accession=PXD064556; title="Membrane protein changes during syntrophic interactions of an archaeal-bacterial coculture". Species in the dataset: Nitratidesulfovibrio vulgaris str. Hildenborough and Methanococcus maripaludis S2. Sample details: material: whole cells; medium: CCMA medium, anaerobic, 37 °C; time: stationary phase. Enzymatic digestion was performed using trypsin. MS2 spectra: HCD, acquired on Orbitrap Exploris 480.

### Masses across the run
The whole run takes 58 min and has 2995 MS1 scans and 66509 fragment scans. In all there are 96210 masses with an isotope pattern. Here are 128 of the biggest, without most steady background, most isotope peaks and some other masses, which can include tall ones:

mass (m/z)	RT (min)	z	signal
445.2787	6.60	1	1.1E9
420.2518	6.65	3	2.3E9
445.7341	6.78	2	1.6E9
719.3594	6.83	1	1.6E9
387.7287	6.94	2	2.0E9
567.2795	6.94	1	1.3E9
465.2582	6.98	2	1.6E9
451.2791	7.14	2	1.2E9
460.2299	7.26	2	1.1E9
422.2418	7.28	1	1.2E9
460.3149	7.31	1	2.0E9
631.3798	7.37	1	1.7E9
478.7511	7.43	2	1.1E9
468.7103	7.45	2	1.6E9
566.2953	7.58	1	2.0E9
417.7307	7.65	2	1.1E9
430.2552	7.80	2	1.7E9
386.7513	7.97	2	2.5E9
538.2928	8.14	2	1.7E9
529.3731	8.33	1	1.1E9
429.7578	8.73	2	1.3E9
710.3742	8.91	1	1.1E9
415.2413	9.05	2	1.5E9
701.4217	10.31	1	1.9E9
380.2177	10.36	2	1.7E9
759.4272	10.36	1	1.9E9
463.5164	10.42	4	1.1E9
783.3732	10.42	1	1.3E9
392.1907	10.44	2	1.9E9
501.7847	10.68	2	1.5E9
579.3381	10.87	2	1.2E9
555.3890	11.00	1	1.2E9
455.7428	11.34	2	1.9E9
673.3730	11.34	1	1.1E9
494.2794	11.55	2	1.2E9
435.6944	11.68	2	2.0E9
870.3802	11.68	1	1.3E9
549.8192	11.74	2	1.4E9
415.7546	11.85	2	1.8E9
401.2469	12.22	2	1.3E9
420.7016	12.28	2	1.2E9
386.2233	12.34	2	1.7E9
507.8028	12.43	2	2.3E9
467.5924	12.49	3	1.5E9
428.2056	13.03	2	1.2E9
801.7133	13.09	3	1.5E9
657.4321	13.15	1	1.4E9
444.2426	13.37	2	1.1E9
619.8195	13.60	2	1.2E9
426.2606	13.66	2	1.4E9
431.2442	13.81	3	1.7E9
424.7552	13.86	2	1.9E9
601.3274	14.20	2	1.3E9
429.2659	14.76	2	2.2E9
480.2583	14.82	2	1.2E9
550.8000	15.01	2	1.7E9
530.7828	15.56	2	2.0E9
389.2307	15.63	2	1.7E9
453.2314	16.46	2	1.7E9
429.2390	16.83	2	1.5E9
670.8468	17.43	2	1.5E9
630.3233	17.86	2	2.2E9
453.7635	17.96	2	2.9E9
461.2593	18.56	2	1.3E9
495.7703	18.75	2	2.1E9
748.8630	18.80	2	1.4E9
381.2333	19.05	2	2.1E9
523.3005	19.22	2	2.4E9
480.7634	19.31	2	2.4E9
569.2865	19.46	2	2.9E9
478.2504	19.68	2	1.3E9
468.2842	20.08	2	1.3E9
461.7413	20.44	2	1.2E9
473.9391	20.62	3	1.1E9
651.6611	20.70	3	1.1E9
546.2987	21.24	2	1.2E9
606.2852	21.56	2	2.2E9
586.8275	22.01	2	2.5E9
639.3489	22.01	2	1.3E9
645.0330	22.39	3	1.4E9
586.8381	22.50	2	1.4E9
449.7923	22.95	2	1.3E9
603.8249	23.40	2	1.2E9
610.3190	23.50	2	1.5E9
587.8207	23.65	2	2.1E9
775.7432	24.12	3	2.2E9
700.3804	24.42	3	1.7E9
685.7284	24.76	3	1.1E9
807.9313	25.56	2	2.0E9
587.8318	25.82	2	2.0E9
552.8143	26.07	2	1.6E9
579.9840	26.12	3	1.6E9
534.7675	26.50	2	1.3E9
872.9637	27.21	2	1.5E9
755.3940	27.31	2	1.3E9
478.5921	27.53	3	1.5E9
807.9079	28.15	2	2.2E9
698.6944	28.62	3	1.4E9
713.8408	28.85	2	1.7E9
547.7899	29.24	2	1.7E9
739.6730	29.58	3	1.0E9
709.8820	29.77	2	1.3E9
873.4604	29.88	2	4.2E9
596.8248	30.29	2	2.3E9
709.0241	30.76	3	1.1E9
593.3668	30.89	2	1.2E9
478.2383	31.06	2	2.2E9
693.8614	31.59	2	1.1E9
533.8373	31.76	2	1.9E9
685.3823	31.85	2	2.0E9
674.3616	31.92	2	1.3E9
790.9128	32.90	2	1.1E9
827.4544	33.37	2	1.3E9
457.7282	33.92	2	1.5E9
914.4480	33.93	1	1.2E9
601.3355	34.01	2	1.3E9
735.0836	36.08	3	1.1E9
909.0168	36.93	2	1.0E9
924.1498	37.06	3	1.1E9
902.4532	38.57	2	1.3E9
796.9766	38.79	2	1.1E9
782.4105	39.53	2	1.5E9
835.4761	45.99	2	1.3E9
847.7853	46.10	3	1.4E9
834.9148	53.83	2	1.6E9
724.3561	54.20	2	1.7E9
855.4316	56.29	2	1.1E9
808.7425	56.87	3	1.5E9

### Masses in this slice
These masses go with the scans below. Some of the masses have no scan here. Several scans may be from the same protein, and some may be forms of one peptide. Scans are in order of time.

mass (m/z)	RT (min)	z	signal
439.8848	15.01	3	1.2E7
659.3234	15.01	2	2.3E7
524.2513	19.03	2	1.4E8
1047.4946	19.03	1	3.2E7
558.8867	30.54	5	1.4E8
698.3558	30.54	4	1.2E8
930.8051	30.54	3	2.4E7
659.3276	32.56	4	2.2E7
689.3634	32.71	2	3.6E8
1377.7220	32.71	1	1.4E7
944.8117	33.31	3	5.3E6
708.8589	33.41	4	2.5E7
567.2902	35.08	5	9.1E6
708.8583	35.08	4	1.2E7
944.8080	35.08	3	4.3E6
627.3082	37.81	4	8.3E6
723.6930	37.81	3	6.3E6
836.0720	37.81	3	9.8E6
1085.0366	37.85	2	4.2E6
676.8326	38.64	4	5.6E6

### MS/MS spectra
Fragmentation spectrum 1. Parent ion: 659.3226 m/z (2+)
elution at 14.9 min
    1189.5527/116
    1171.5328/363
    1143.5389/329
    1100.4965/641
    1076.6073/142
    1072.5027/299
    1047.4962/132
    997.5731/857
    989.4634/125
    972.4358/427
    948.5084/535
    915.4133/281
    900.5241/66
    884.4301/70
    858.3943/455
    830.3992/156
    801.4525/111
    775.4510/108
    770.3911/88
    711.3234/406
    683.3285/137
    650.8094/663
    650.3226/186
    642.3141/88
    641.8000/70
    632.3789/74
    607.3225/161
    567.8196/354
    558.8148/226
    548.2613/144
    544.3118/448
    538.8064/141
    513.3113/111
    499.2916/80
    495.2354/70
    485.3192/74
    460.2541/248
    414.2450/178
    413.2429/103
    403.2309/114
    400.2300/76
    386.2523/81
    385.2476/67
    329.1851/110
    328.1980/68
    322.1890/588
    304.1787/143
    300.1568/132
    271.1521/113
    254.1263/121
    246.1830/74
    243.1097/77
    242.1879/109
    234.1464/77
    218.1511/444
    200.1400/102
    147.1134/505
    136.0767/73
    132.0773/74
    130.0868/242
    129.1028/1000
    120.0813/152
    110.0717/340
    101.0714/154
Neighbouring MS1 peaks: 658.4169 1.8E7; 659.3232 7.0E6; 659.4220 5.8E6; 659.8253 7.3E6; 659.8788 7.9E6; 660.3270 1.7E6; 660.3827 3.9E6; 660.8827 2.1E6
Peptide: NRYNYFGGQAK [99%]
From: Rubrerythrin (rbr, P24931, Nitratidesulfovibrio vulgaris)
Marked peaks: imm(Q) = 101.0714 | imm(F) = 120.0813 | y1-H2O = 129.1028 | y1-NH3 = 130.0868 | imm(Y) = 136.0767 | y1 = 147.1134 | y2-H2O = 200.1400 | y2 = 218.1511 | GGQ internal = 243.1097 | b2-NH3 = 254.1263 | b2 = 271.1521 | y3-H2O = 328.1980 | y3-NH3 = 329.1851 | y4 = 403.2309 | y5 = 460.2541 | b4 = 548.2613 | y6 = 607.3225 | p-H2O 2+ = 650.3226 | p-NH3 2+ = 650.8094 | a5 = 683.3285 | b5 = 711.3234 | y7 = 770.3911 | a6 = 830.3992 | b6 = 858.3943 | y8 = 884.4301 | b7 = 915.4133 | b8 = 972.4358 | y9 = 1047.4962 | a9 = 1072.5027 | b9 = 1100.4965 | a10 = 1143.5389 | b10 = 1171.5328
Likely co-fragmented peptide: AIHPVTGVPGGVSK [z=2] - y2 = 234.1464 | b3 = 322.1890 | y6 = 544.3118 | b8 = 775.4510 | y9 = 801.4525 | y10 = 900.5241 | y11 = 997.5731

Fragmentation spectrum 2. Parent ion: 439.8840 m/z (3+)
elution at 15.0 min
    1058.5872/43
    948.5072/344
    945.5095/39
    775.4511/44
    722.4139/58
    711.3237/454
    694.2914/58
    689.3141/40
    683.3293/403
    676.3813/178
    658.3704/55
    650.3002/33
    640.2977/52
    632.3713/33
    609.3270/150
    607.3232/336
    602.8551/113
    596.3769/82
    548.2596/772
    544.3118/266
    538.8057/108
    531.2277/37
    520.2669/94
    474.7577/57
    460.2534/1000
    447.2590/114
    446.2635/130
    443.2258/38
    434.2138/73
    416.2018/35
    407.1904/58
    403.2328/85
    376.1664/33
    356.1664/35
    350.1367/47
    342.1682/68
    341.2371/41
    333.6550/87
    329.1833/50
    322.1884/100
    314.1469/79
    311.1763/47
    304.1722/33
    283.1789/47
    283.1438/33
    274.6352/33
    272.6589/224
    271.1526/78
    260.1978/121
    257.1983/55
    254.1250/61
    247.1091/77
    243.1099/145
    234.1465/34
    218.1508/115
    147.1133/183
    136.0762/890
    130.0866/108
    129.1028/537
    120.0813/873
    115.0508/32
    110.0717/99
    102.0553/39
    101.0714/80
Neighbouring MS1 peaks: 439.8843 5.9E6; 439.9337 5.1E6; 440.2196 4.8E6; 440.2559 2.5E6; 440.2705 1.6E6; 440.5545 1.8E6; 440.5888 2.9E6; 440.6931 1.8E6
Same neutral mass as scan 1, in a different charge state and at about the same time. Shared peaks include that scan's b2, b4, b5, y1, y2, y4, y5 and y6.
Peptide: NRYNYFGGQAK [99%]
From: Rubrerythrin (rbr, P24931, Nitratidesulfovibrio vulgaris)
Marked peaks: imm(Q) = 101.0714 | GG internal = 115.0508 | imm(F) = 120.0813 | y1-H2O = 129.1028 | y1-NH3 = 130.0866 | imm(Y) = 136.0762 | y1 = 147.1133 | y2 = 218.1508 | GGQ internal = 243.1099 | b2-NH3 = 254.1250 | b2 = 271.1526 | b4 2+ = 274.6352 | GGQA internal = 314.1469 | y3-NH3 = 329.1833 | b5 2+ = 356.1664 | y4 = 403.2328 | b3-H2O = 416.2018 | b3 = 434.2138 | y5-NH3 = 443.2258 | y5 = 460.2534 | a4 = 520.2669 | b4-NH3 = 531.2277 | b4 = 548.2596 | y6 = 607.3232 | a5 = 683.3293 | b5-NH3 = 694.2914 | b5 = 711.3237
Likely co-fragmented peptide: IKKPELYGEIK [z=3] - y2 = 260.1978 | y4 = 446.2635 | b5 = 596.3769 | y5 = 609.3270 | y6 = 722.4139 | y8 = 948.5072 | b9 = 1058.5872

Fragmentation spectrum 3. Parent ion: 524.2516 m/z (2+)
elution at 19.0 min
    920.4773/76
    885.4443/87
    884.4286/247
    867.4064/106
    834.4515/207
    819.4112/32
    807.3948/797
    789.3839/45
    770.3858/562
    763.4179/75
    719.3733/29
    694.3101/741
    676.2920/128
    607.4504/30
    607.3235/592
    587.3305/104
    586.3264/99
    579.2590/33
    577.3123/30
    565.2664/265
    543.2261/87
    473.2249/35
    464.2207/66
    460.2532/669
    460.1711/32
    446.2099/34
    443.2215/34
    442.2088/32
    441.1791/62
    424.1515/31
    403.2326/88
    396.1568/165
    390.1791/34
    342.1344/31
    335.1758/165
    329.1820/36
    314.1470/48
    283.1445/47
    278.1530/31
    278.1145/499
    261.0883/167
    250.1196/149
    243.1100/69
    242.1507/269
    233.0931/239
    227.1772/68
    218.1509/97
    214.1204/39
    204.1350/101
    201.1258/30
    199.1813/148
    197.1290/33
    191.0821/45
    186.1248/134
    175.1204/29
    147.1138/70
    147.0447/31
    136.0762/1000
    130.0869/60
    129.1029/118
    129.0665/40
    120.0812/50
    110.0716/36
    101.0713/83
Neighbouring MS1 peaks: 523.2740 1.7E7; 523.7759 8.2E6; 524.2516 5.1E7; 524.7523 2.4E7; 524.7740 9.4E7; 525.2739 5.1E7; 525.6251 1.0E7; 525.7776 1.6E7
Relative to scan 2, this peptide measures about 270.14 Da lighter. Shared peaks include that scan's y1, y2, y4, y5 and y6. Moved by the same mass: that scan's b4 to 278.1145 (b2 here), b5 to 441.1791 (b3 here).
Peptide: YNYFGGQAK [99%]
From: Rubrerythrin (rbr, P24931, Nitratidesulfovibrio vulgaris)
Marked peaks: imm(Q) = 101.0713 | imm(F) = 120.0812 | y1-H2O = 129.1029 | y1-NH3 = 130.0869 | imm(Y) = 136.0762 | y1 = 147.1138 | y2-NH3 = 201.1258 | y2 = 218.1509 | GGQ internal = 243.1100 | a2 = 250.1196 | b2-NH3 = 261.0883 | b2 = 278.1145 | GGQA internal = 314.1470 | y3-NH3 = 329.1820 | FGGQ internal = 390.1791 | y4 = 403.2326 | b3-NH3 = 424.1515 | b3 = 441.1791 | y5 = 460.2532 | y6 = 607.3235 | y7 = 770.3858 | y8-NH3 = 867.4064 | y8 = 884.4286
Likely co-fragmented peptide: GAIIETEMGK [z=2] - b2 = 129.0665 | y2 = 204.1350 | b3 = 242.1507 | y3 = 335.1758 | y4 = 464.2207 | y5 = 565.2664 | y6 = 694.3101 | y7 = 807.3948 | y8 = 920.4773

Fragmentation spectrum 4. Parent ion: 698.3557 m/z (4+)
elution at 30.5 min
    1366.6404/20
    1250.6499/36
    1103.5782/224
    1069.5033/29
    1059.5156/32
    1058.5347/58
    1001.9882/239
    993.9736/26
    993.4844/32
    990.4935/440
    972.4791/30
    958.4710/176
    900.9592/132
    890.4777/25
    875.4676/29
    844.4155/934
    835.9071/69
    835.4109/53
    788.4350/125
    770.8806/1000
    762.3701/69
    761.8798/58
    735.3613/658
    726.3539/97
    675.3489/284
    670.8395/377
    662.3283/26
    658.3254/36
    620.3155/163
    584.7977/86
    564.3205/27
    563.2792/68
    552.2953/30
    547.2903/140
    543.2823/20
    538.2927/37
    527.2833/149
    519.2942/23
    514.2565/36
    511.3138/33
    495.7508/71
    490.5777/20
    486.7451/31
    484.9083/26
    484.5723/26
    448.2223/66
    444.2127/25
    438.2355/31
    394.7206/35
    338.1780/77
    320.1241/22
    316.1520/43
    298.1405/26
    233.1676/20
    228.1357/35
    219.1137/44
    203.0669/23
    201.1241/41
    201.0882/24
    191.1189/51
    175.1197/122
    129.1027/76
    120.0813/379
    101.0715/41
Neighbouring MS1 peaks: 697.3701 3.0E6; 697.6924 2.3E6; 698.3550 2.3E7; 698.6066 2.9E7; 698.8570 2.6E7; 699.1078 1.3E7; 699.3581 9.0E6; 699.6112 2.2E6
Peptide: KDGFVQISDIFAETADQEREHAKR [99%]
From: Rubrerythrin (rbr, P24931, Nitratidesulfovibrio vulgaris)
Marked peaks: imm(Q) = 101.0715 | imm(F) = 120.0813 | y1 = 175.1197 | FA-CO internal = 191.1189 | AE internal = 201.0882 | IS internal = 201.1241 | SD internal = 203.0669 | FA internal = 219.1137 | VQ internal = 228.1357 | ISD-H2O internal = 298.1405 | ISD internal = 316.1520 | DGF internal = 320.1241 | b6 2+ = 338.1780 | b7 2+ = 394.7206 | b8 2+ = 438.2355 | QISD internal = 444.2127 | b4 = 448.2223 | b9-H2O 2+ = 486.7451 | y12 3+ = 490.5777 | b9 2+ = 495.7508 | y4 = 511.3138 | y13 3+ = 514.2565 | a5 = 519.2942 | y8 2+ = 527.2833 | b10-H2O 2+ = 543.2823 | b5 = 547.2903 | b10 2+ = 552.2953 | y14 3+ = 563.2792 | y9 2+ = 584.7977 | y10 2+ = 620.3155 | b6-NH3 = 658.3254 | y11-NH3 2+ = 662.3283 | y11 2+ = 670.8395 | b6 = 675.3489 | y12-H2O 2+ = 726.3539 | y12 2+ = 735.3613 | y13-H2O 2+ = 761.8798 | y13-NH3 2+ = 762.3701 | y13 2+ = 770.8806 | b7 = 788.4350 | y14-H2O 2+ = 835.4109 | y14-NH3 2+ = 835.9071 | y14 2+ = 844.4155 | b8 = 875.4676 | y15 2+ = 900.9592 | y16 2+ = 958.4710 | b9-H2O = 972.4791 | b9 = 990.4935 | y17 2+ = 1001.9882 | y18 2+ = 1058.5347 | b10 = 1103.5782 | b11 = 1250.6499

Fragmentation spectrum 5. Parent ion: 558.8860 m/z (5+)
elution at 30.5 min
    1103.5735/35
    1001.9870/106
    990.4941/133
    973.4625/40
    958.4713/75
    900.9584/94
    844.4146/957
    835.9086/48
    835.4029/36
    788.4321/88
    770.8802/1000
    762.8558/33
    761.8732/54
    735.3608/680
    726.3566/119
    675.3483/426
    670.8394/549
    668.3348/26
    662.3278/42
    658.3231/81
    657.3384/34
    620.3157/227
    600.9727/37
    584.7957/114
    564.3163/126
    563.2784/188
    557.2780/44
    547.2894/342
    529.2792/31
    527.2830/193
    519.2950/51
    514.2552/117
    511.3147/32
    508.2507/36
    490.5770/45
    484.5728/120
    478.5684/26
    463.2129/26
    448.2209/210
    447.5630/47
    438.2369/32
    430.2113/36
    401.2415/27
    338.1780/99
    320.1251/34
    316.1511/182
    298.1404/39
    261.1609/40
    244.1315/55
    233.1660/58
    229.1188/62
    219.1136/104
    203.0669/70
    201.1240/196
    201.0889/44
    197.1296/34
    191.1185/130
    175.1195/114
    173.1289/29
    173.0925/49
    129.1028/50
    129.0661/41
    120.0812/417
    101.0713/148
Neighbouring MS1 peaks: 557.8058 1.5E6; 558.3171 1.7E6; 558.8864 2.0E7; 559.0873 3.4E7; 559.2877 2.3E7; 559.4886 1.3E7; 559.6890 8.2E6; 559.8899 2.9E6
The same neutral mass as scan 4, in a different charge state and at about the same time. Shared peaks include that scan's y12 3+, y13 2+, y13 3+, y14 2+, y14 3+, y15 2+, y16 2+ and y17 2+.
Peptide: KDGFVQISDIFAETADQEREHAKR [99%]
From: Rubrerythrin (rbr, P24931, Nitratidesulfovibrio vulgaris)
Marked peaks: imm(Q) = 101.0713 | imm(F) = 120.0812 | TA internal = 173.0925 | IS-CO internal = 173.1289 | y1 = 175.1195 | FA-CO internal = 191.1185 | AE internal = 201.0889 | IS internal = 201.1240 | SD internal = 203.0669 | FA internal = 219.1136 | DI internal = 229.1188 | IF-CO internal = 233.1660 | b2 = 244.1315 | IF internal = 261.1609 | ISD-H2O internal = 298.1404 | ISD internal = 316.1511 | DGF internal = 320.1251 | b6 2+ = 338.1780 | b4-H2O = 430.2113 | b8 2+ = 438.2369 | y11 3+ = 447.5630 | b4 = 448.2209 | y12 3+ = 490.5770 | y4 = 511.3147 | y13 3+ = 514.2552 | a5 = 519.2950 | y8 2+ = 527.2830 | b5-H2O = 529.2792 | b5 = 547.2894 | y14 3+ = 563.2784 | y9 2+ = 584.7957 | y15 3+ = 600.9727 | y10 2+ = 620.3157 | b6-H2O = 657.3384 | b6-NH3 = 658.3231 | y11-NH3 2+ = 662.3278 | y11 2+ = 670.8394 | b6 = 675.3483 | y12-H2O 2+ = 726.3566 | y12 2+ = 735.3608 | y13-H2O 2+ = 761.8732 | y13 2+ = 770.8802 | b7 = 788.4321 | y14-H2O 2+ = 835.4029 | y14-NH3 2+ = 835.9086 | y14 2+ = 844.4146 | y15 2+ = 900.9584 | y16 2+ = 958.4713 | b9-NH3 = 973.4625 | b9 = 990.4941 | y17 2+ = 1001.9870 | b10 = 1103.5735

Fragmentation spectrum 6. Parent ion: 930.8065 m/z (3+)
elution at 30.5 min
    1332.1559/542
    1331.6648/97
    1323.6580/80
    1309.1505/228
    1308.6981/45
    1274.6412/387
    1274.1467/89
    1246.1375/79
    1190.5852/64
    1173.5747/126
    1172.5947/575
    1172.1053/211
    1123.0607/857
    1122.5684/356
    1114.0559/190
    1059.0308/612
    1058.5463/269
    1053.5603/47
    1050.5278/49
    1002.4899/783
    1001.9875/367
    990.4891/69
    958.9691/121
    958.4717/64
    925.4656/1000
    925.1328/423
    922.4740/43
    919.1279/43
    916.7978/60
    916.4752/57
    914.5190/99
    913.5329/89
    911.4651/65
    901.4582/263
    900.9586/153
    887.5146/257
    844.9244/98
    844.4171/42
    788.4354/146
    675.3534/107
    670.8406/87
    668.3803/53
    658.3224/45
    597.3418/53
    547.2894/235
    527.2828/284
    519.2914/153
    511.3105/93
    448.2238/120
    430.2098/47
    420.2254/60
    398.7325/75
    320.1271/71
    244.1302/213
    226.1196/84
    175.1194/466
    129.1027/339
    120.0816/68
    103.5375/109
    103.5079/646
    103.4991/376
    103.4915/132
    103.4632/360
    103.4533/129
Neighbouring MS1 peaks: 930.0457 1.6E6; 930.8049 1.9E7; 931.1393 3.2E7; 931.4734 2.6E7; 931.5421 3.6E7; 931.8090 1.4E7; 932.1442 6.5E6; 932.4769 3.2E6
The same neutral mass as scan 4, in a different charge state and at about the same time. The peaks in common include scan 4's y1, y4, y8 2+, y11 2+, y14 2+, y15 2+, y16 2+ and y17 2+.
Peptide: KDGFVQISDIFAETADQEREHAKR [99%]
From: Rubrerythrin (rbr, P24931, Nitratidesulfovibrio vulgaris)
Marked peaks: imm(F) = 120.0816 | y1 = 175.1194 | b2-H2O = 226.1196 | b2 = 244.1302 | DGF internal = 320.1271 | y6 2+ = 398.7325 | a4 = 420.2254 | b4-H2O = 430.2098 | b4 = 448.2238 | y4 = 511.3105 | a5 = 519.2914 | y8 2+ = 527.2828 | b5 = 547.2894 | b6-NH3 = 658.3224 | y11 2+ = 670.8406 | b6 = 675.3534 | b7 = 788.4354 | y14 2+ = 844.4171 | y15 2+ = 900.9586 | y15 2+ iso1 = 901.4582 | p-NH3 3+ = 925.1328 | p-NH3 3+ iso1 = 925.4656 | y16 2+ = 958.4717 | y16 2+ iso1 = 958.9691 | b9 = 990.4891 | y17 2+ = 1001.9875 | y17 2+ iso1 = 1002.4899 | y8 = 1053.5603 | y19-NH3 2+ = 1114.0559 | y19 2+ = 1122.5684 | y19 2+ iso1 = 1123.0607 | y20 2+ = 1172.1053 | y22 2+ = 1274.1467 | y11-NH3 = 1323.6580 | y23 2+ = 1331.6648

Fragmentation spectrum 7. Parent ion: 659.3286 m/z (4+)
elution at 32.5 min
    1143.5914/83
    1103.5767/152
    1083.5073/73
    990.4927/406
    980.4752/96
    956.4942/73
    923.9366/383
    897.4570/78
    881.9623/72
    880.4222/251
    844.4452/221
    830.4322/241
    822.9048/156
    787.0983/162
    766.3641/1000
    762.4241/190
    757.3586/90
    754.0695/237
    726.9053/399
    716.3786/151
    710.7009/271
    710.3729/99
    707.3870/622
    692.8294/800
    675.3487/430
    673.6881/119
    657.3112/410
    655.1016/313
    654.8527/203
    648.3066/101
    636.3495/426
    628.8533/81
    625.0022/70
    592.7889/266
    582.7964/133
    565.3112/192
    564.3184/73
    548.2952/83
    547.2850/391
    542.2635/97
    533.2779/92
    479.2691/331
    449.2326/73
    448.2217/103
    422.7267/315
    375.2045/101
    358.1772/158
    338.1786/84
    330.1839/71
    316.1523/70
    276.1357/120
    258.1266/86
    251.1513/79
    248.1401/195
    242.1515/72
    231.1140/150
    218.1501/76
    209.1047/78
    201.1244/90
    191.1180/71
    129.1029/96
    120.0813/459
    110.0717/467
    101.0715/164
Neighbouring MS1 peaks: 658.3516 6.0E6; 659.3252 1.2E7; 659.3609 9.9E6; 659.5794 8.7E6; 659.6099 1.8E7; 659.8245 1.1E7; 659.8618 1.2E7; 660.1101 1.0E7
Against scan 5, this peptide measures about 156.11 Da lighter. The peaks in common include scan 5's b4, b5, b6, b6 2+, b9 and b10. Moved by the same mass, divided by the ion's charge: scan 5's y8 2+ to 449.2326 (y7 2+ here), y10 2+ to 542.2635 (y9 2+ here), y11 2+ to 592.7889 (y10 2+ here), y12 2+ to 657.3112 (y11 2+ here), y13 2+ to 692.8294 (y12 2+ here).
Peptide: KDGFVQISDIFAETADQEREHAK [99%]
From: Rubrerythrin (rbr, P24931, Nitratidesulfovibrio vulgaris)
Marked peaks: imm(Q) = 101.0715 | imm(H) = 110.0717 | imm(F) = 120.0813 | y1-H2O = 129.1029 | y2-NH3 = 201.1244 | HA internal = 209.1047 | y2 = 218.1501 | QI internal = 242.1515 | ISD internal = 316.1523 | b6 2+ = 338.1786 | b4 = 448.2217 | y7 2+ = 449.2326 | y9 2+ = 542.2635 | b5 = 547.2850 | y10 2+ = 592.7889 | y11-H2O 2+ = 648.3066 | y11 2+ = 657.3112 | b6 = 675.3487 | y12 2+ = 692.8294 | y13-H2O 2+ = 757.3586 | y13 2+ = 766.3641 | y14 2+ = 822.9048 | y15 2+ = 880.4222 | y7 = 897.4570 | y16 2+ = 923.9366 | y17 2+ = 980.4752 | b9 = 990.4927 | b10 = 1103.5767
Likely co-fragmented peptide: QFVLQEQTHAPVIADLHAAGVSFR [z=4] - b2 = 276.1357 | b3 = 375.2045 | y5 = 565.3112 | y6 = 636.3495 | y7 = 707.3870 | y8 = 844.4452 | y11 = 1143.5914

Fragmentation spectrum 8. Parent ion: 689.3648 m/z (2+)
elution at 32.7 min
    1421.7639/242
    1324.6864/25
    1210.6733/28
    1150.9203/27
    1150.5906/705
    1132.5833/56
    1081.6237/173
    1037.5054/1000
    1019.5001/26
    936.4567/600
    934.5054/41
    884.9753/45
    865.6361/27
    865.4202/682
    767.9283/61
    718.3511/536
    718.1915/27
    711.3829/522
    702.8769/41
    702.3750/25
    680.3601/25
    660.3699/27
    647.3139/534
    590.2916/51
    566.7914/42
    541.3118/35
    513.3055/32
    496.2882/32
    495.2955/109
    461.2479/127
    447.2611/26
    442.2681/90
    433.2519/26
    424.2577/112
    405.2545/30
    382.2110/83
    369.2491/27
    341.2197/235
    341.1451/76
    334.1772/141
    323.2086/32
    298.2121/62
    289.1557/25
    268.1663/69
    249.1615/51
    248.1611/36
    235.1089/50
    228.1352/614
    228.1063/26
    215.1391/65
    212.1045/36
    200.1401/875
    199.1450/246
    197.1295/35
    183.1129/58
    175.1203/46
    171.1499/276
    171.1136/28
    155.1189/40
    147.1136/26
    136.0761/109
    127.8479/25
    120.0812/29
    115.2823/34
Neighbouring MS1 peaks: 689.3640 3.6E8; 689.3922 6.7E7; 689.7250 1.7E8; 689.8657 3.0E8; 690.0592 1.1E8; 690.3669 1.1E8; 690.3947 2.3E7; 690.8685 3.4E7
Peptide: NILTAFAGESQAR [99%]
From: Rubrerythrin (rbr, P24931, Nitratidesulfovibrio vulgaris)
Marked peaks: imm(F) = 120.0812 | y1 = 175.1203 | LT-H2O internal = 197.1295 | a2 = 200.1401 | LT internal = 215.1391 | b2 = 228.1352 | b3-H2O = 323.2086 | b3 = 341.2197 | b4-H2O = 424.2577 | b4 = 442.2681 | y4 = 461.2479 | b5-H2O = 495.2955 | b5 = 513.3055 | y11-H2O 2+ = 566.7914 | y5 = 590.2916 | y6 = 647.3139 | b6 = 660.3699 | p-H2O 2+ = 680.3601 | y7 = 718.3511 | y8 = 865.4202 | y9 = 936.4567 | y10-H2O = 1019.5001 | y10 = 1037.5054 | y11 = 1150.5906
Likely co-fragmented peptide: VVVAYIPNEPPRWPSLTK [z=3] - y1 = 147.1136 | b2 = 199.1450 | y2 = 248.1611 | b3 = 298.2121 | b4 = 369.2491 | y9 = 1081.6237 | y12 = 1421.7639

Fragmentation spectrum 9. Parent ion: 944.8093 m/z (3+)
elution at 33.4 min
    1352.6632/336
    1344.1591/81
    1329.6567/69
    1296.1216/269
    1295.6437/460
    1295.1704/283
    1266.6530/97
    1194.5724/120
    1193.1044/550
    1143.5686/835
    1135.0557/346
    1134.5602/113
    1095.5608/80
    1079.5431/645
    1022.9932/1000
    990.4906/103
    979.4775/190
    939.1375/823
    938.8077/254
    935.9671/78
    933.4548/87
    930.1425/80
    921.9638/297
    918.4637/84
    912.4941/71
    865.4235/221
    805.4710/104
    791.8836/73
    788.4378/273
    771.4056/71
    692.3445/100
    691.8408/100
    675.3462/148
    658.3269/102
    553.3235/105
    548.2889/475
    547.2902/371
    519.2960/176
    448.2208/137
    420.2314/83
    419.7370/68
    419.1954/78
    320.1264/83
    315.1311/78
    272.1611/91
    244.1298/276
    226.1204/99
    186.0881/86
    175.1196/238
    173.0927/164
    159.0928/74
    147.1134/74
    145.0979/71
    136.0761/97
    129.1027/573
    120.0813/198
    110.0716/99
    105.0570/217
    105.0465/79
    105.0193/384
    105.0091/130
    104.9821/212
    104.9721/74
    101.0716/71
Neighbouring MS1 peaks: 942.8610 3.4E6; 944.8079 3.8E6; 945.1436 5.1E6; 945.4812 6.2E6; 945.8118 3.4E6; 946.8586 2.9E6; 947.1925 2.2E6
Compared with scan 6, this peptide measures about 42.01 Da heavier. Shared peaks include that scan's b2, b4, b5, b6, b7, b9 and y1. Shifted by that mass, divided by the ion's charge: that scan's y4 to 553.3235, y6 2+ to 419.7370, y8 to 1095.5608, y8 2+ to 548.2889, y11 2+ to 691.8408.
Peptide: KDGFVQISDIFAETADQEREHAK[Acetyl]R [99%]
From: Rubrerythrin (rbr, P24931, Nitratidesulfovibrio vulgaris)
Marked peaks: imm(Q) = 101.0716 | imm(H) = 110.0716 | imm(F) = 120.0813 | TA-CO internal = 145.0979 | TA internal = 173.0927 | y1 = 175.1196 | b2-H2O = 226.1204 | b2 = 244.1298 | ADQ internal = 315.1311 | DGF internal = 320.1264 | DGFV internal = 419.1954 | y6 2+ = 419.7370 | b4 = 448.2208 | a5 = 519.2960 | b5 = 547.2902 | y8 2+ = 548.2889 | y4 = 553.3235 | b6-NH3 = 658.3269 | b6 = 675.3462 | y11 2+ = 691.8408 | y11 2+ iso1 = 692.3445 | b7-NH3 = 771.4056 | b7 = 788.4378 | y13 2+ = 791.8836 | y14 2+ = 865.4235 | y15 2+ = 921.9638 | b17 2+ = 933.4548 | p-H2O 3+ = 938.8077 | p-NH3 3+ = 939.1375 | y16 2+ = 979.4775 | b9 = 990.4906 | y17 2+ = 1022.9932 | y18 2+ = 1079.5431 | y8 = 1095.5608 | y19-H2O 2+ = 1134.5602 | y19-NH3 2+ = 1135.0557 | y19 2+ = 1143.5686 | y20 2+ = 1193.1044 | y21 2+ = 1266.6530 | b23 2+ = 1329.6567 | y23-NH3 2+ = 1344.1591 | y23 2+ = 1352.6632

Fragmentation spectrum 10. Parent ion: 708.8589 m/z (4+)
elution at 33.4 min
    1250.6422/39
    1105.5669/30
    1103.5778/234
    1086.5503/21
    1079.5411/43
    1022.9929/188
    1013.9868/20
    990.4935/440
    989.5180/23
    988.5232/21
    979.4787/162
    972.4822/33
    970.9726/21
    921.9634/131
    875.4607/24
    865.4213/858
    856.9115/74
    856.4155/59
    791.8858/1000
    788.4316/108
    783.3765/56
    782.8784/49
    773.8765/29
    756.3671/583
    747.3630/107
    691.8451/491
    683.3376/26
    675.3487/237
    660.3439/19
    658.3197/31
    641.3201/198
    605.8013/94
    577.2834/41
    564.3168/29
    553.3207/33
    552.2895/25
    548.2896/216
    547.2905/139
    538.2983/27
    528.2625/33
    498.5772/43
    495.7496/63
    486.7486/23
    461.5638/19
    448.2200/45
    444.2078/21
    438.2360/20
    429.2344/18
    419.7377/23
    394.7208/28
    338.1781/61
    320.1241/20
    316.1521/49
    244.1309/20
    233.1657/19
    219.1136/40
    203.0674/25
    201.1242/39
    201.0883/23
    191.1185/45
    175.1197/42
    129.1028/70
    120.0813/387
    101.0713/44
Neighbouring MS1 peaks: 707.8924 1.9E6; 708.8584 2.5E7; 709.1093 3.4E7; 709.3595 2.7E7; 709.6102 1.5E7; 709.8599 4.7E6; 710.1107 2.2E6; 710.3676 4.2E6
Same neutral mass as scan 9, at another charge and at about the same time. The peaks in common include that scan's y8 2+, y11 2+, y13 2+, y14 2+, y15 2+, y16 2+, y17 2+ and y18 2+.
Peptide: KDGFVQISDIFAETADQEREHAK[Acetyl]R [99%]
From: Rubrerythrin (rbr, P24931, Nitratidesulfovibrio vulgaris)
Marked peaks: imm(Q) = 101.0713 | imm(F) = 120.0813 | y1 = 175.1197 | FA-CO internal = 191.1185 | AE internal = 201.0883 | IS internal = 201.1242 | SD internal = 203.0674 | FA internal = 219.1136 | b2 = 244.1309 | ISD internal = 316.1521 | DGF internal = 320.1241 | b6 2+ = 338.1781 | b7 2+ = 394.7208 | y6 2+ = 419.7377 | b8-H2O 2+ = 429.2344 | b8 2+ = 438.2360 | QISD internal = 444.2078 | b4 = 448.2200 | y11 3+ = 461.5638 | b9-H2O 2+ = 486.7486 | b9 2+ = 495.7496 | y13 3+ = 528.2625 | b5 = 547.2905 | y8 2+ = 548.2896 | b10 2+ = 552.2895 | y4 = 553.3207 | y14 3+ = 577.2834 | y9 2+ = 605.8013 | y10 2+ = 641.3201 | b6-NH3 = 658.3197 | b6 = 675.3487 | y11-NH3 2+ = 683.3376 | y11 2+ = 691.8451 | y12-H2O 2+ = 747.3630 | y12 2+ = 756.3671 | y13-H2O 2+ = 782.8784 | y13-NH3 2+ = 783.3765 | b7 = 788.4316 | y13 2+ = 791.8858 | y14-H2O 2+ = 856.4155 | y14-NH3 2+ = 856.9115 | y14 2+ = 865.4213 | b8 = 875.4607 | y15 2+ = 921.9634 | y16-NH3 2+ = 970.9726 | b9-H2O = 972.4822 | y16 2+ = 979.4787 | b9 = 990.4935 | y17-H2O 2+ = 1013.9868 | y17 2+ = 1022.9929 | y18 2+ = 1079.5411 | b10-NH3 = 1086.5503 | b10 = 1103.5778 | b11 = 1250.6422

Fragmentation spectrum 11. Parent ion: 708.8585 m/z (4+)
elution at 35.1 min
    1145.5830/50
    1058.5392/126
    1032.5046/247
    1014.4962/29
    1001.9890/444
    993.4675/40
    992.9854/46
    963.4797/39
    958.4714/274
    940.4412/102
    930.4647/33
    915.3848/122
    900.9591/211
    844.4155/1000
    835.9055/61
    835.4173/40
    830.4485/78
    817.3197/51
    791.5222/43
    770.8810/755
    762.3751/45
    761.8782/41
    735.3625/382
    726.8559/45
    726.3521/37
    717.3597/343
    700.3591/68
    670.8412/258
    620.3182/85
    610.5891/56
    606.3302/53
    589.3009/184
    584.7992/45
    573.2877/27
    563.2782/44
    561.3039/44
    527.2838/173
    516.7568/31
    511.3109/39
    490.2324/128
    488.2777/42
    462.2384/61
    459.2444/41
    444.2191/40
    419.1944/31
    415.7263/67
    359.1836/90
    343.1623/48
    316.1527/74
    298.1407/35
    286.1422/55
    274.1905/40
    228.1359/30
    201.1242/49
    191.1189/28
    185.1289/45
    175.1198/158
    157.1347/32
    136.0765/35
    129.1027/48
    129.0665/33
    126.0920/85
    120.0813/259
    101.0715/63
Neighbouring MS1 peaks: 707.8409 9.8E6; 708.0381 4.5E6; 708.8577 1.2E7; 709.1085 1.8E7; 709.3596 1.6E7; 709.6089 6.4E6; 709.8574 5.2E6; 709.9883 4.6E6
Relative to scan 6, the neutral mass is about 42.01 Da heavier. Recurring here: scan 6's y1, y4, y8 2+, y11 2+, y14 2+, y15 2+, y16 2+ and y17 2+. Shifted by that mass: that scan's b2 to 286.1422, b4 to 490.2324, b5 to 589.3009, b6 to 717.3597, b7 to 830.4485.
Peptide: [Acetyl]-KDGFVQISDIFAETADQEREHAKR [85%]; alternatively K[Acetyl]DGFVQISDIFAETADQEREHAKR [15%]
From: Rubrerythrin (rbr, P24931, Nitratidesulfovibrio vulgaris)
Marked peaks for the leading candidate: imm(Q) = 101.0715 | imm(F) = 120.0813 | y1 = 175.1198 | IS internal = 201.1242 | VQ internal = 228.1359 | b2 = 286.1422 | ISD-H2O internal = 298.1407 | ISD internal = 316.1527 | b3 = 343.1623 | b6 2+ = 359.1836 | b7 2+ = 415.7263 | DGFV internal = 419.1944 | b8 2+ = 459.2444 | a4 = 462.2384 | b4 = 490.2324 | y4 = 511.3109 | b9 2+ = 516.7568 | y8 2+ = 527.2838 | a5 = 561.3039 | y14 3+ = 563.2782 | y9 2+ = 584.7992 | b5 = 589.3009 | y10 2+ = 620.3182 | y11 2+ = 670.8412 | b6 = 717.3597 | y12-H2O 2+ = 726.3521 | y12-NH3 2+ = 726.8559 | y12 2+ = 735.3625 | y13-H2O 2+ = 761.8782 | y13-NH3 2+ = 762.3751 | y13 2+ = 770.8810 | b7 = 830.4485 | y14-H2O 2+ = 835.4173 | y14-NH3 2+ = 835.9055 | y14 2+ = 844.4155 | y15 2+ = 900.9591 | y16 2+ = 958.4714 | y17-H2O 2+ = 992.9854 | y17-NH3 2+ = 993.4675 | y17 2+ = 1001.9890 | b9-H2O = 1014.4962 | b9 = 1032.5046 | y18 2+ = 1058.5392 | b10 = 1145.5830

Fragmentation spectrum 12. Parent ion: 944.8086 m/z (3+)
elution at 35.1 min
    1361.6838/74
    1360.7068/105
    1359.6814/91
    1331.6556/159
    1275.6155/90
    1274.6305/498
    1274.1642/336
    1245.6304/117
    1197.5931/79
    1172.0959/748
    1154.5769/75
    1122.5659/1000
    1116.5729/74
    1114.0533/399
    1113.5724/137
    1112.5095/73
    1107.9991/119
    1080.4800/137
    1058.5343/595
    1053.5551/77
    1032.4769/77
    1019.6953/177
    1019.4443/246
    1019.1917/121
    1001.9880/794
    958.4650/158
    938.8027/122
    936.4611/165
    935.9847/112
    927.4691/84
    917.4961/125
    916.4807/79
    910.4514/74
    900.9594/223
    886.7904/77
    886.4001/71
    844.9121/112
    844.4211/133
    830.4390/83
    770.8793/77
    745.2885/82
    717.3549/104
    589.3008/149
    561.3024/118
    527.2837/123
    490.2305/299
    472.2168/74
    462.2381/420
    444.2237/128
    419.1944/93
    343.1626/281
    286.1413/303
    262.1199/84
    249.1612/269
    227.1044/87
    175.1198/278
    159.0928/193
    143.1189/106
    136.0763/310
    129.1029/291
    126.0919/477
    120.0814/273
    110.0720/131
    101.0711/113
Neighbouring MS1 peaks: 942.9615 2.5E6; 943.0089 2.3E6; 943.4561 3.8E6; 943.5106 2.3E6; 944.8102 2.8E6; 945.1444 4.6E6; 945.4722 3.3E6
Same neutral mass as scan 11, at another charge and at about the same time. A modification may sit on another residue here, which would move the fragments between the two sites. Shared peaks include that scan's y1, y8 2+, y13 2+, y14 2+, y15 2+, y16 2+, y17 2+ and y18 2+.
Peptide: K[Acetyl]DGFVQISDIFAETADQEREHAKR [98%]
From: Rubrerythrin (rbr, P24931, Nitratidesulfovibrio vulgaris)
Marked peaks: imm(Q) = 101.0711 | imm(H) = 110.0720 | imm(F) = 120.0814 | imm(K(ac)-NH3) = 126.0919 | a1 = 143.1189 | y1 = 175.1198 | b2 = 286.1413 | b3 = 343.1626 | DGFV internal = 419.1944 | a4 = 462.2381 | b4-H2O = 472.2168 | b4 = 490.2305 | y8 2+ = 527.2837 | a5 = 561.3024 | b5 = 589.3008 | b6 = 717.3549 | y13 2+ = 770.8793 | b7 = 830.4390 | y14 2+ = 844.4211 | y15 2+ = 900.9594 | p-H2O 3+ = 938.8027 | y16 2+ = 958.4650 | y17 2+ = 1001.9880 | y8 = 1053.5551 | y18 2+ = 1058.5343 | y19-NH3 2+ = 1114.0533 | y19 2+ = 1122.5659 | y20 2+ = 1172.0959 | y21 2+ = 1245.6304 | y23 2+ = 1331.6556

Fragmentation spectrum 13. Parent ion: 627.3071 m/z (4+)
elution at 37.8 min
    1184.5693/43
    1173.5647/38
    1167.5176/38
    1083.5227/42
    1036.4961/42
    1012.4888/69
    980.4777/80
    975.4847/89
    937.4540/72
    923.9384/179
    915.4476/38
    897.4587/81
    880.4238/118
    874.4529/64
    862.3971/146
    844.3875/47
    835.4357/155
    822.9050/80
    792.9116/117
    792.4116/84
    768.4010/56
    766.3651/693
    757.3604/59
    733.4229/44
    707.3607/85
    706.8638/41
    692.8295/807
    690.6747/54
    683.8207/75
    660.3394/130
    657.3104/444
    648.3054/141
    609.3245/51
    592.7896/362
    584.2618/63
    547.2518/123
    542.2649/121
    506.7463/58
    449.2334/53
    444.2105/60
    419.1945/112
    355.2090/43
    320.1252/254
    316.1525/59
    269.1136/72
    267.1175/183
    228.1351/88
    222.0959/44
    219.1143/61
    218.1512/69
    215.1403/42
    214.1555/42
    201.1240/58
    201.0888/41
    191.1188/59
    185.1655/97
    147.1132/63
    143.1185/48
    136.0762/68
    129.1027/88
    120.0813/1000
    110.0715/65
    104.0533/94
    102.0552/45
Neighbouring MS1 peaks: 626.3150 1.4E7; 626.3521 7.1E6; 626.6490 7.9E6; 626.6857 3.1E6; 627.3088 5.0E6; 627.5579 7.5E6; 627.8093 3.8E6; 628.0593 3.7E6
Relative to scan 7, this peptide measures about 128.09 Da lighter. Shared peaks include that scan's y10 2+, y11 2+, y12 2+, y13 2+, y14 2+, y15 2+, y16 2+ and y17 2+. Shifted by that mass: that scan's b5 to 419.1945 (b4 here), b6 to 547.2518 (b5 here), b9 to 862.3971 (b8 here), b10 to 975.4847 (b9 here).
Peptide: DGFVQISDIFAETADQEREHAK [99%]
From: Rubrerythrin (rbr, P24931, Nitratidesulfovibrio vulgaris)
Marked peaks: imm(E) = 102.0552 | imm(H) = 110.0715 | imm(F) = 120.0813 | y1-H2O = 129.1027 | y1 = 147.1132 | FA-CO internal = 191.1188 | AE internal = 201.0888 | y2-NH3 = 201.1240 | y2 = 218.1512 | FA internal = 219.1143 | VQ internal = 228.1351 | ISD internal = 316.1525 | b3 = 320.1252 | y3 = 355.2090 | b4 = 419.1945 | QISD internal = 444.2105 | y7 2+ = 449.2334 | y8 2+ = 506.7463 | y9 2+ = 542.2649 | b5 = 547.2518 | y10 2+ = 592.7896 | y11-H2O 2+ = 648.3054 | y11 2+ = 657.3104 | b6 = 660.3394 | y12-H2O 2+ = 683.8207 | y12 2+ = 692.8295 | y13-H2O 2+ = 757.3604 | y13 2+ = 766.3651 | y14 2+ = 822.9050 | b8-H2O = 844.3875 | b8 = 862.3971 | y15 2+ = 880.4238 | y7 = 897.4587 | y16 2+ = 923.9384 | b9 = 975.4847 | y17 2+ = 980.4777 | y8 = 1012.4888 | y9 = 1083.5227 | y10 = 1184.5693

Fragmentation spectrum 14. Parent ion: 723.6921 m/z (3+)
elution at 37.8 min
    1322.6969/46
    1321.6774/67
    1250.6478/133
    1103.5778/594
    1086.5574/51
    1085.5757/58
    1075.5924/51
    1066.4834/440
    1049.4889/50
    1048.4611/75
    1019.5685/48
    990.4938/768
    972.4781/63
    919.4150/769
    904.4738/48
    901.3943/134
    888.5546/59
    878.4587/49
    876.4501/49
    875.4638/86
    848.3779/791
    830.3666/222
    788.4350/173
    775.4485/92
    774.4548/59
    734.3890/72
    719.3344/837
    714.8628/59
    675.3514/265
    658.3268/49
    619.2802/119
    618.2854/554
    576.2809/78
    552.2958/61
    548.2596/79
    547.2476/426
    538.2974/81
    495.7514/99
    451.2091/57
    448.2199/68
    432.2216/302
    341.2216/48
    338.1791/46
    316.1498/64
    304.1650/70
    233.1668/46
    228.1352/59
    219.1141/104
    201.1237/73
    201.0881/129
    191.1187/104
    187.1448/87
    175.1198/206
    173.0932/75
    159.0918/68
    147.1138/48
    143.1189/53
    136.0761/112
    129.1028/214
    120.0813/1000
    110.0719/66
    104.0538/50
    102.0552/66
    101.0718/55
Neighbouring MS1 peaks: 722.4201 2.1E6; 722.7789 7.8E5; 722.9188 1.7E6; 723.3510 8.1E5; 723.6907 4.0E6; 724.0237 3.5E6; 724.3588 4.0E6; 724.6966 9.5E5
Relative to scan 7, this peptide measures about 465.23 Da lighter. Recurring here: scan 7's b4, b6, b6 2+, b9 and b10. Moved by the same mass: scan 7's y7 to 432.2216 (y3 here).
Peptide: KDGFVQISDIFAETADQER [99%]
From: Rubrerythrin (rbr, P24931, Nitratidesulfovibrio vulgaris)
Marked peaks: imm(Q) = 101.0718 | imm(E) = 102.0552 | imm(F) = 120.0813 | TA internal = 173.0932 | y1 = 175.1198 | FA-CO internal = 191.1187 | AE internal = 201.0881 | IS internal = 201.1237 | FA internal = 219.1141 | VQ internal = 228.1352 | y2 = 304.1650 | ISD internal = 316.1498 | b6 2+ = 338.1791 | VQI internal = 341.2216 | y3 = 432.2216 | b4 = 448.2199 | y8-H2O 2+ = 451.2091 | b9 2+ = 495.7514 | y4 = 547.2476 | b10 2+ = 552.2958 | y5 = 618.2854 | b6-NH3 = 658.3268 | b6 = 675.3514 | y6 = 719.3344 | b7 = 788.4350 | y7-H2O = 830.3666 | y7 = 848.3779 | b8 = 875.4638 | y8-H2O = 901.3943 | y8 = 919.4150 | b9-H2O = 972.4781 | b9 = 990.4938 | y9-H2O = 1048.4611 | y9 = 1066.4834 | b10-H2O = 1085.5757 | b10-NH3 = 1086.5574 | b10 = 1103.5778 | b11 = 1250.6478 | b12 = 1321.6774

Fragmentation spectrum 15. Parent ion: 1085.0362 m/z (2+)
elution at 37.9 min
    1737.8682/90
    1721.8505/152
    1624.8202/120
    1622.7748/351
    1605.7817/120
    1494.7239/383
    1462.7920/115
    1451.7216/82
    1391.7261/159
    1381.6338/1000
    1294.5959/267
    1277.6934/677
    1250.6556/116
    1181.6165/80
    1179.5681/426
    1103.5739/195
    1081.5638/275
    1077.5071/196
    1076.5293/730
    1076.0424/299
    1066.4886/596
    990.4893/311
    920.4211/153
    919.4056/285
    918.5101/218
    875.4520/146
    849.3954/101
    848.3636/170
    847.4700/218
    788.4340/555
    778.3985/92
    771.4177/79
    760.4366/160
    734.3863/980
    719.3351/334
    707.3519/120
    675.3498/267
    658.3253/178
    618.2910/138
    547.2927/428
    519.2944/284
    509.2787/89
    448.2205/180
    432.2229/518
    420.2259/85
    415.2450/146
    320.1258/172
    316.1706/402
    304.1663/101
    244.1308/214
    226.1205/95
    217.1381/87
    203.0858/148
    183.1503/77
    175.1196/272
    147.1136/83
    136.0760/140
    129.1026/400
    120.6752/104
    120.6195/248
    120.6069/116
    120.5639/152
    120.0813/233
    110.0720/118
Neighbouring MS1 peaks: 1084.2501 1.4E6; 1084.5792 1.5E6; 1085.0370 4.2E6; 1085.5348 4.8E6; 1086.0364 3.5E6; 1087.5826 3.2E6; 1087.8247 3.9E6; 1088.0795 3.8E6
Same neutral mass as scan 14, in a different charge state and at about the same time. Recurring here: scan 14's y1, y2, y3, y5, y6, y7, y8 and y9.
Peptide: KDGFVQISDIFAETADQER [99%]
From: Rubrerythrin (rbr, P24931, Nitratidesulfovibrio vulgaris)
Marked peaks: imm(F) = 120.0813 | y1 = 175.1196 | b2-H2O = 226.1205 | b2 = 244.1308 | y2 = 304.1663 | DGF internal = 320.1258 | a4 = 420.2259 | y3 = 432.2229 | b4 = 448.2205 | a5 = 519.2944 | b5 = 547.2927 | y5 = 618.2910 | b6-NH3 = 658.3253 | b6 = 675.3498 | y6 = 719.3351 | a7 = 760.4366 | b7-NH3 = 771.4177 | b7 = 788.4340 | y7 = 848.3636 | b8 = 875.4520 | y8 = 919.4056 | b9 = 990.4893 | y9 = 1066.4886 | p-H2O 2+ = 1076.0424 | p-NH3 2+ = 1076.5293 | b10 = 1103.5739 | y10 = 1179.5681 | b11 = 1250.6556 | y11 = 1294.5959 | y12 = 1381.6338 | y13 = 1494.7239 | b15-NH3 = 1605.7817 | b15 = 1622.7748 | y15 = 1721.8505
Likely co-fragmented peptide: AMLVYEANPVYALPQGSAFK [z=2] - y1 = 147.1136 | b2 = 203.0858 | b3 = 316.1706 | b6 = 707.3519 | y7 = 734.3863 | y8 = 847.4700 | y9 = 918.5101 | y12 = 1277.6934

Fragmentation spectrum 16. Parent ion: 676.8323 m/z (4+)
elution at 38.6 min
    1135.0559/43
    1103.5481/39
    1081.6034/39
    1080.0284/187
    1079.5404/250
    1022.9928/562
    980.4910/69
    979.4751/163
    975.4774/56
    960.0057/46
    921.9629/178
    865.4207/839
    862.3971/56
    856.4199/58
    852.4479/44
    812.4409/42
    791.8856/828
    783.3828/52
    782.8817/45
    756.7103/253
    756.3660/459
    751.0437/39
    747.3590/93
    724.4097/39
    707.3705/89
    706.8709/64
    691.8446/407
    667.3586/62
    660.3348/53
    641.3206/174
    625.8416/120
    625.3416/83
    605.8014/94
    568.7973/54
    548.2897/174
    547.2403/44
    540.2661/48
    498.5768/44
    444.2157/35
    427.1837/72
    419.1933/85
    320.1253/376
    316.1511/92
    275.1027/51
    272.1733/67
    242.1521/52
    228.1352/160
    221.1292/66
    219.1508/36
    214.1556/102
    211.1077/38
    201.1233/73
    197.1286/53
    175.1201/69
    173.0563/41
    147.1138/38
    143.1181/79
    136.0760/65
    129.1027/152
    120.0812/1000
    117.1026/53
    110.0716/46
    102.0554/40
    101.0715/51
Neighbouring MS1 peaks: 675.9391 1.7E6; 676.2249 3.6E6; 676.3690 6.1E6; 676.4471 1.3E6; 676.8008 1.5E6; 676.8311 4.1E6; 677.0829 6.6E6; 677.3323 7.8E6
Compared with scan 9, this peptide measures about 128.11 Da lighter. Shared peaks include scan 9's y8 2+, y11 2+, y13 2+, y14 2+, y15 2+, y16 2+, y17 2+ and y18 2+. Moved by the same mass: that scan's b5 to 419.1933 (b4 here), b7 to 660.3348 (b6 here), b9 to 862.3971 (b8 here).
Peptide: DGFVQISDIFAETADQEREHAK[Acetyl]R [99%]
From: Rubrerythrin (rbr, P24931, Nitratidesulfovibrio vulgaris)
Marked peaks: imm(Q) = 101.0715 | imm(E) = 102.0554 | imm(H) = 110.0716 | imm(F) = 120.0812 | imm(K(ac)) = 143.1181 | b2 = 173.0563 | y1 = 175.1201 | IS internal = 201.1233 | QI-CO internal = 214.1556 | VQ internal = 228.1352 | QI internal = 242.1521 | ISD internal = 316.1511 | b3 = 320.1253 | b4 = 419.1933 | y8 2+ = 548.2897 | y9 2+ = 605.8014 | y10 2+ = 641.3206 | b6 = 660.3348 | y11 2+ = 691.8446 | y12 2+ = 756.3660 | y13-H2O 2+ = 782.8817 | y13-H2O 2+ iso1 = 783.3828 | y13 2+ = 791.8856 | y14-H2O 2+ = 856.4199 | b8 = 862.3971 | y14 2+ = 865.4207 | y15 2+ = 921.9629 | b9 = 975.4774 | y16 2+ = 979.4751 | y17 2+ = 1022.9928 | y18 2+ = 1079.5404 | y19-NH3 2+ = 1135.0559

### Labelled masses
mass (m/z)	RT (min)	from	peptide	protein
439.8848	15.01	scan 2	NRYNYFGGQAK	rbr
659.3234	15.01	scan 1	NRYNYFGGQAK	rbr
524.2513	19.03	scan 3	YNYFGGQAK	rbr
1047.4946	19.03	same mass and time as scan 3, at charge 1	YNYFGGQAK	rbr
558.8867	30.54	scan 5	KDGFVQISDIFAETADQEREHAKR	rbr
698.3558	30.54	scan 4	KDGFVQISDIFAETADQEREHAKR	rbr
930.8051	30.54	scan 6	KDGFVQISDIFAETADQEREHAKR	rbr
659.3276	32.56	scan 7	KDGFVQISDIFAETADQEREHAK	rbr
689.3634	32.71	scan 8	NILTAFAGESQAR	rbr
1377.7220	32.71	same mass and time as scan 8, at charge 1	NILTAFAGESQAR	rbr
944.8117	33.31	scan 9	KDGFVQISDIFAETADQEREHAK[Acetyl]R	rbr
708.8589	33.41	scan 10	KDGFVQISDIFAETADQEREHAK[Acetyl]R	rbr
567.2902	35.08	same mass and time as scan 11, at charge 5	[Acetyl]-KDGFVQISDIFAETADQEREHAKR (site uncertain)	rbr
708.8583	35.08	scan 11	[Acetyl]-KDGFVQISDIFAETADQEREHAKR (site uncertain)	rbr
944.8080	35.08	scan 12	K[Acetyl]DGFVQISDIFAETADQEREHAKR	rbr
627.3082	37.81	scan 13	DGFVQISDIFAETADQEREHAK	rbr
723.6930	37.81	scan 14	KDGFVQISDIFAETADQER	rbr
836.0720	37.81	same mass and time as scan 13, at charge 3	DGFVQISDIFAETADQEREHAK	rbr
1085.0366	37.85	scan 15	KDGFVQISDIFAETADQER	rbr
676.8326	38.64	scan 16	DGFVQISDIFAETADQEREHAK[Acetyl]R	rbr

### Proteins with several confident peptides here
- Scans 1, 2, 3, 4, 5, 6, 7, 8, 9, 10, 11, 12, 13, 14, 15 and 16: 8 peptides of Rubrerythrin (rbr, P24931, Nitratidesulfovibrio vulgaris). These scans cover residues 12-59 of its 191 residues.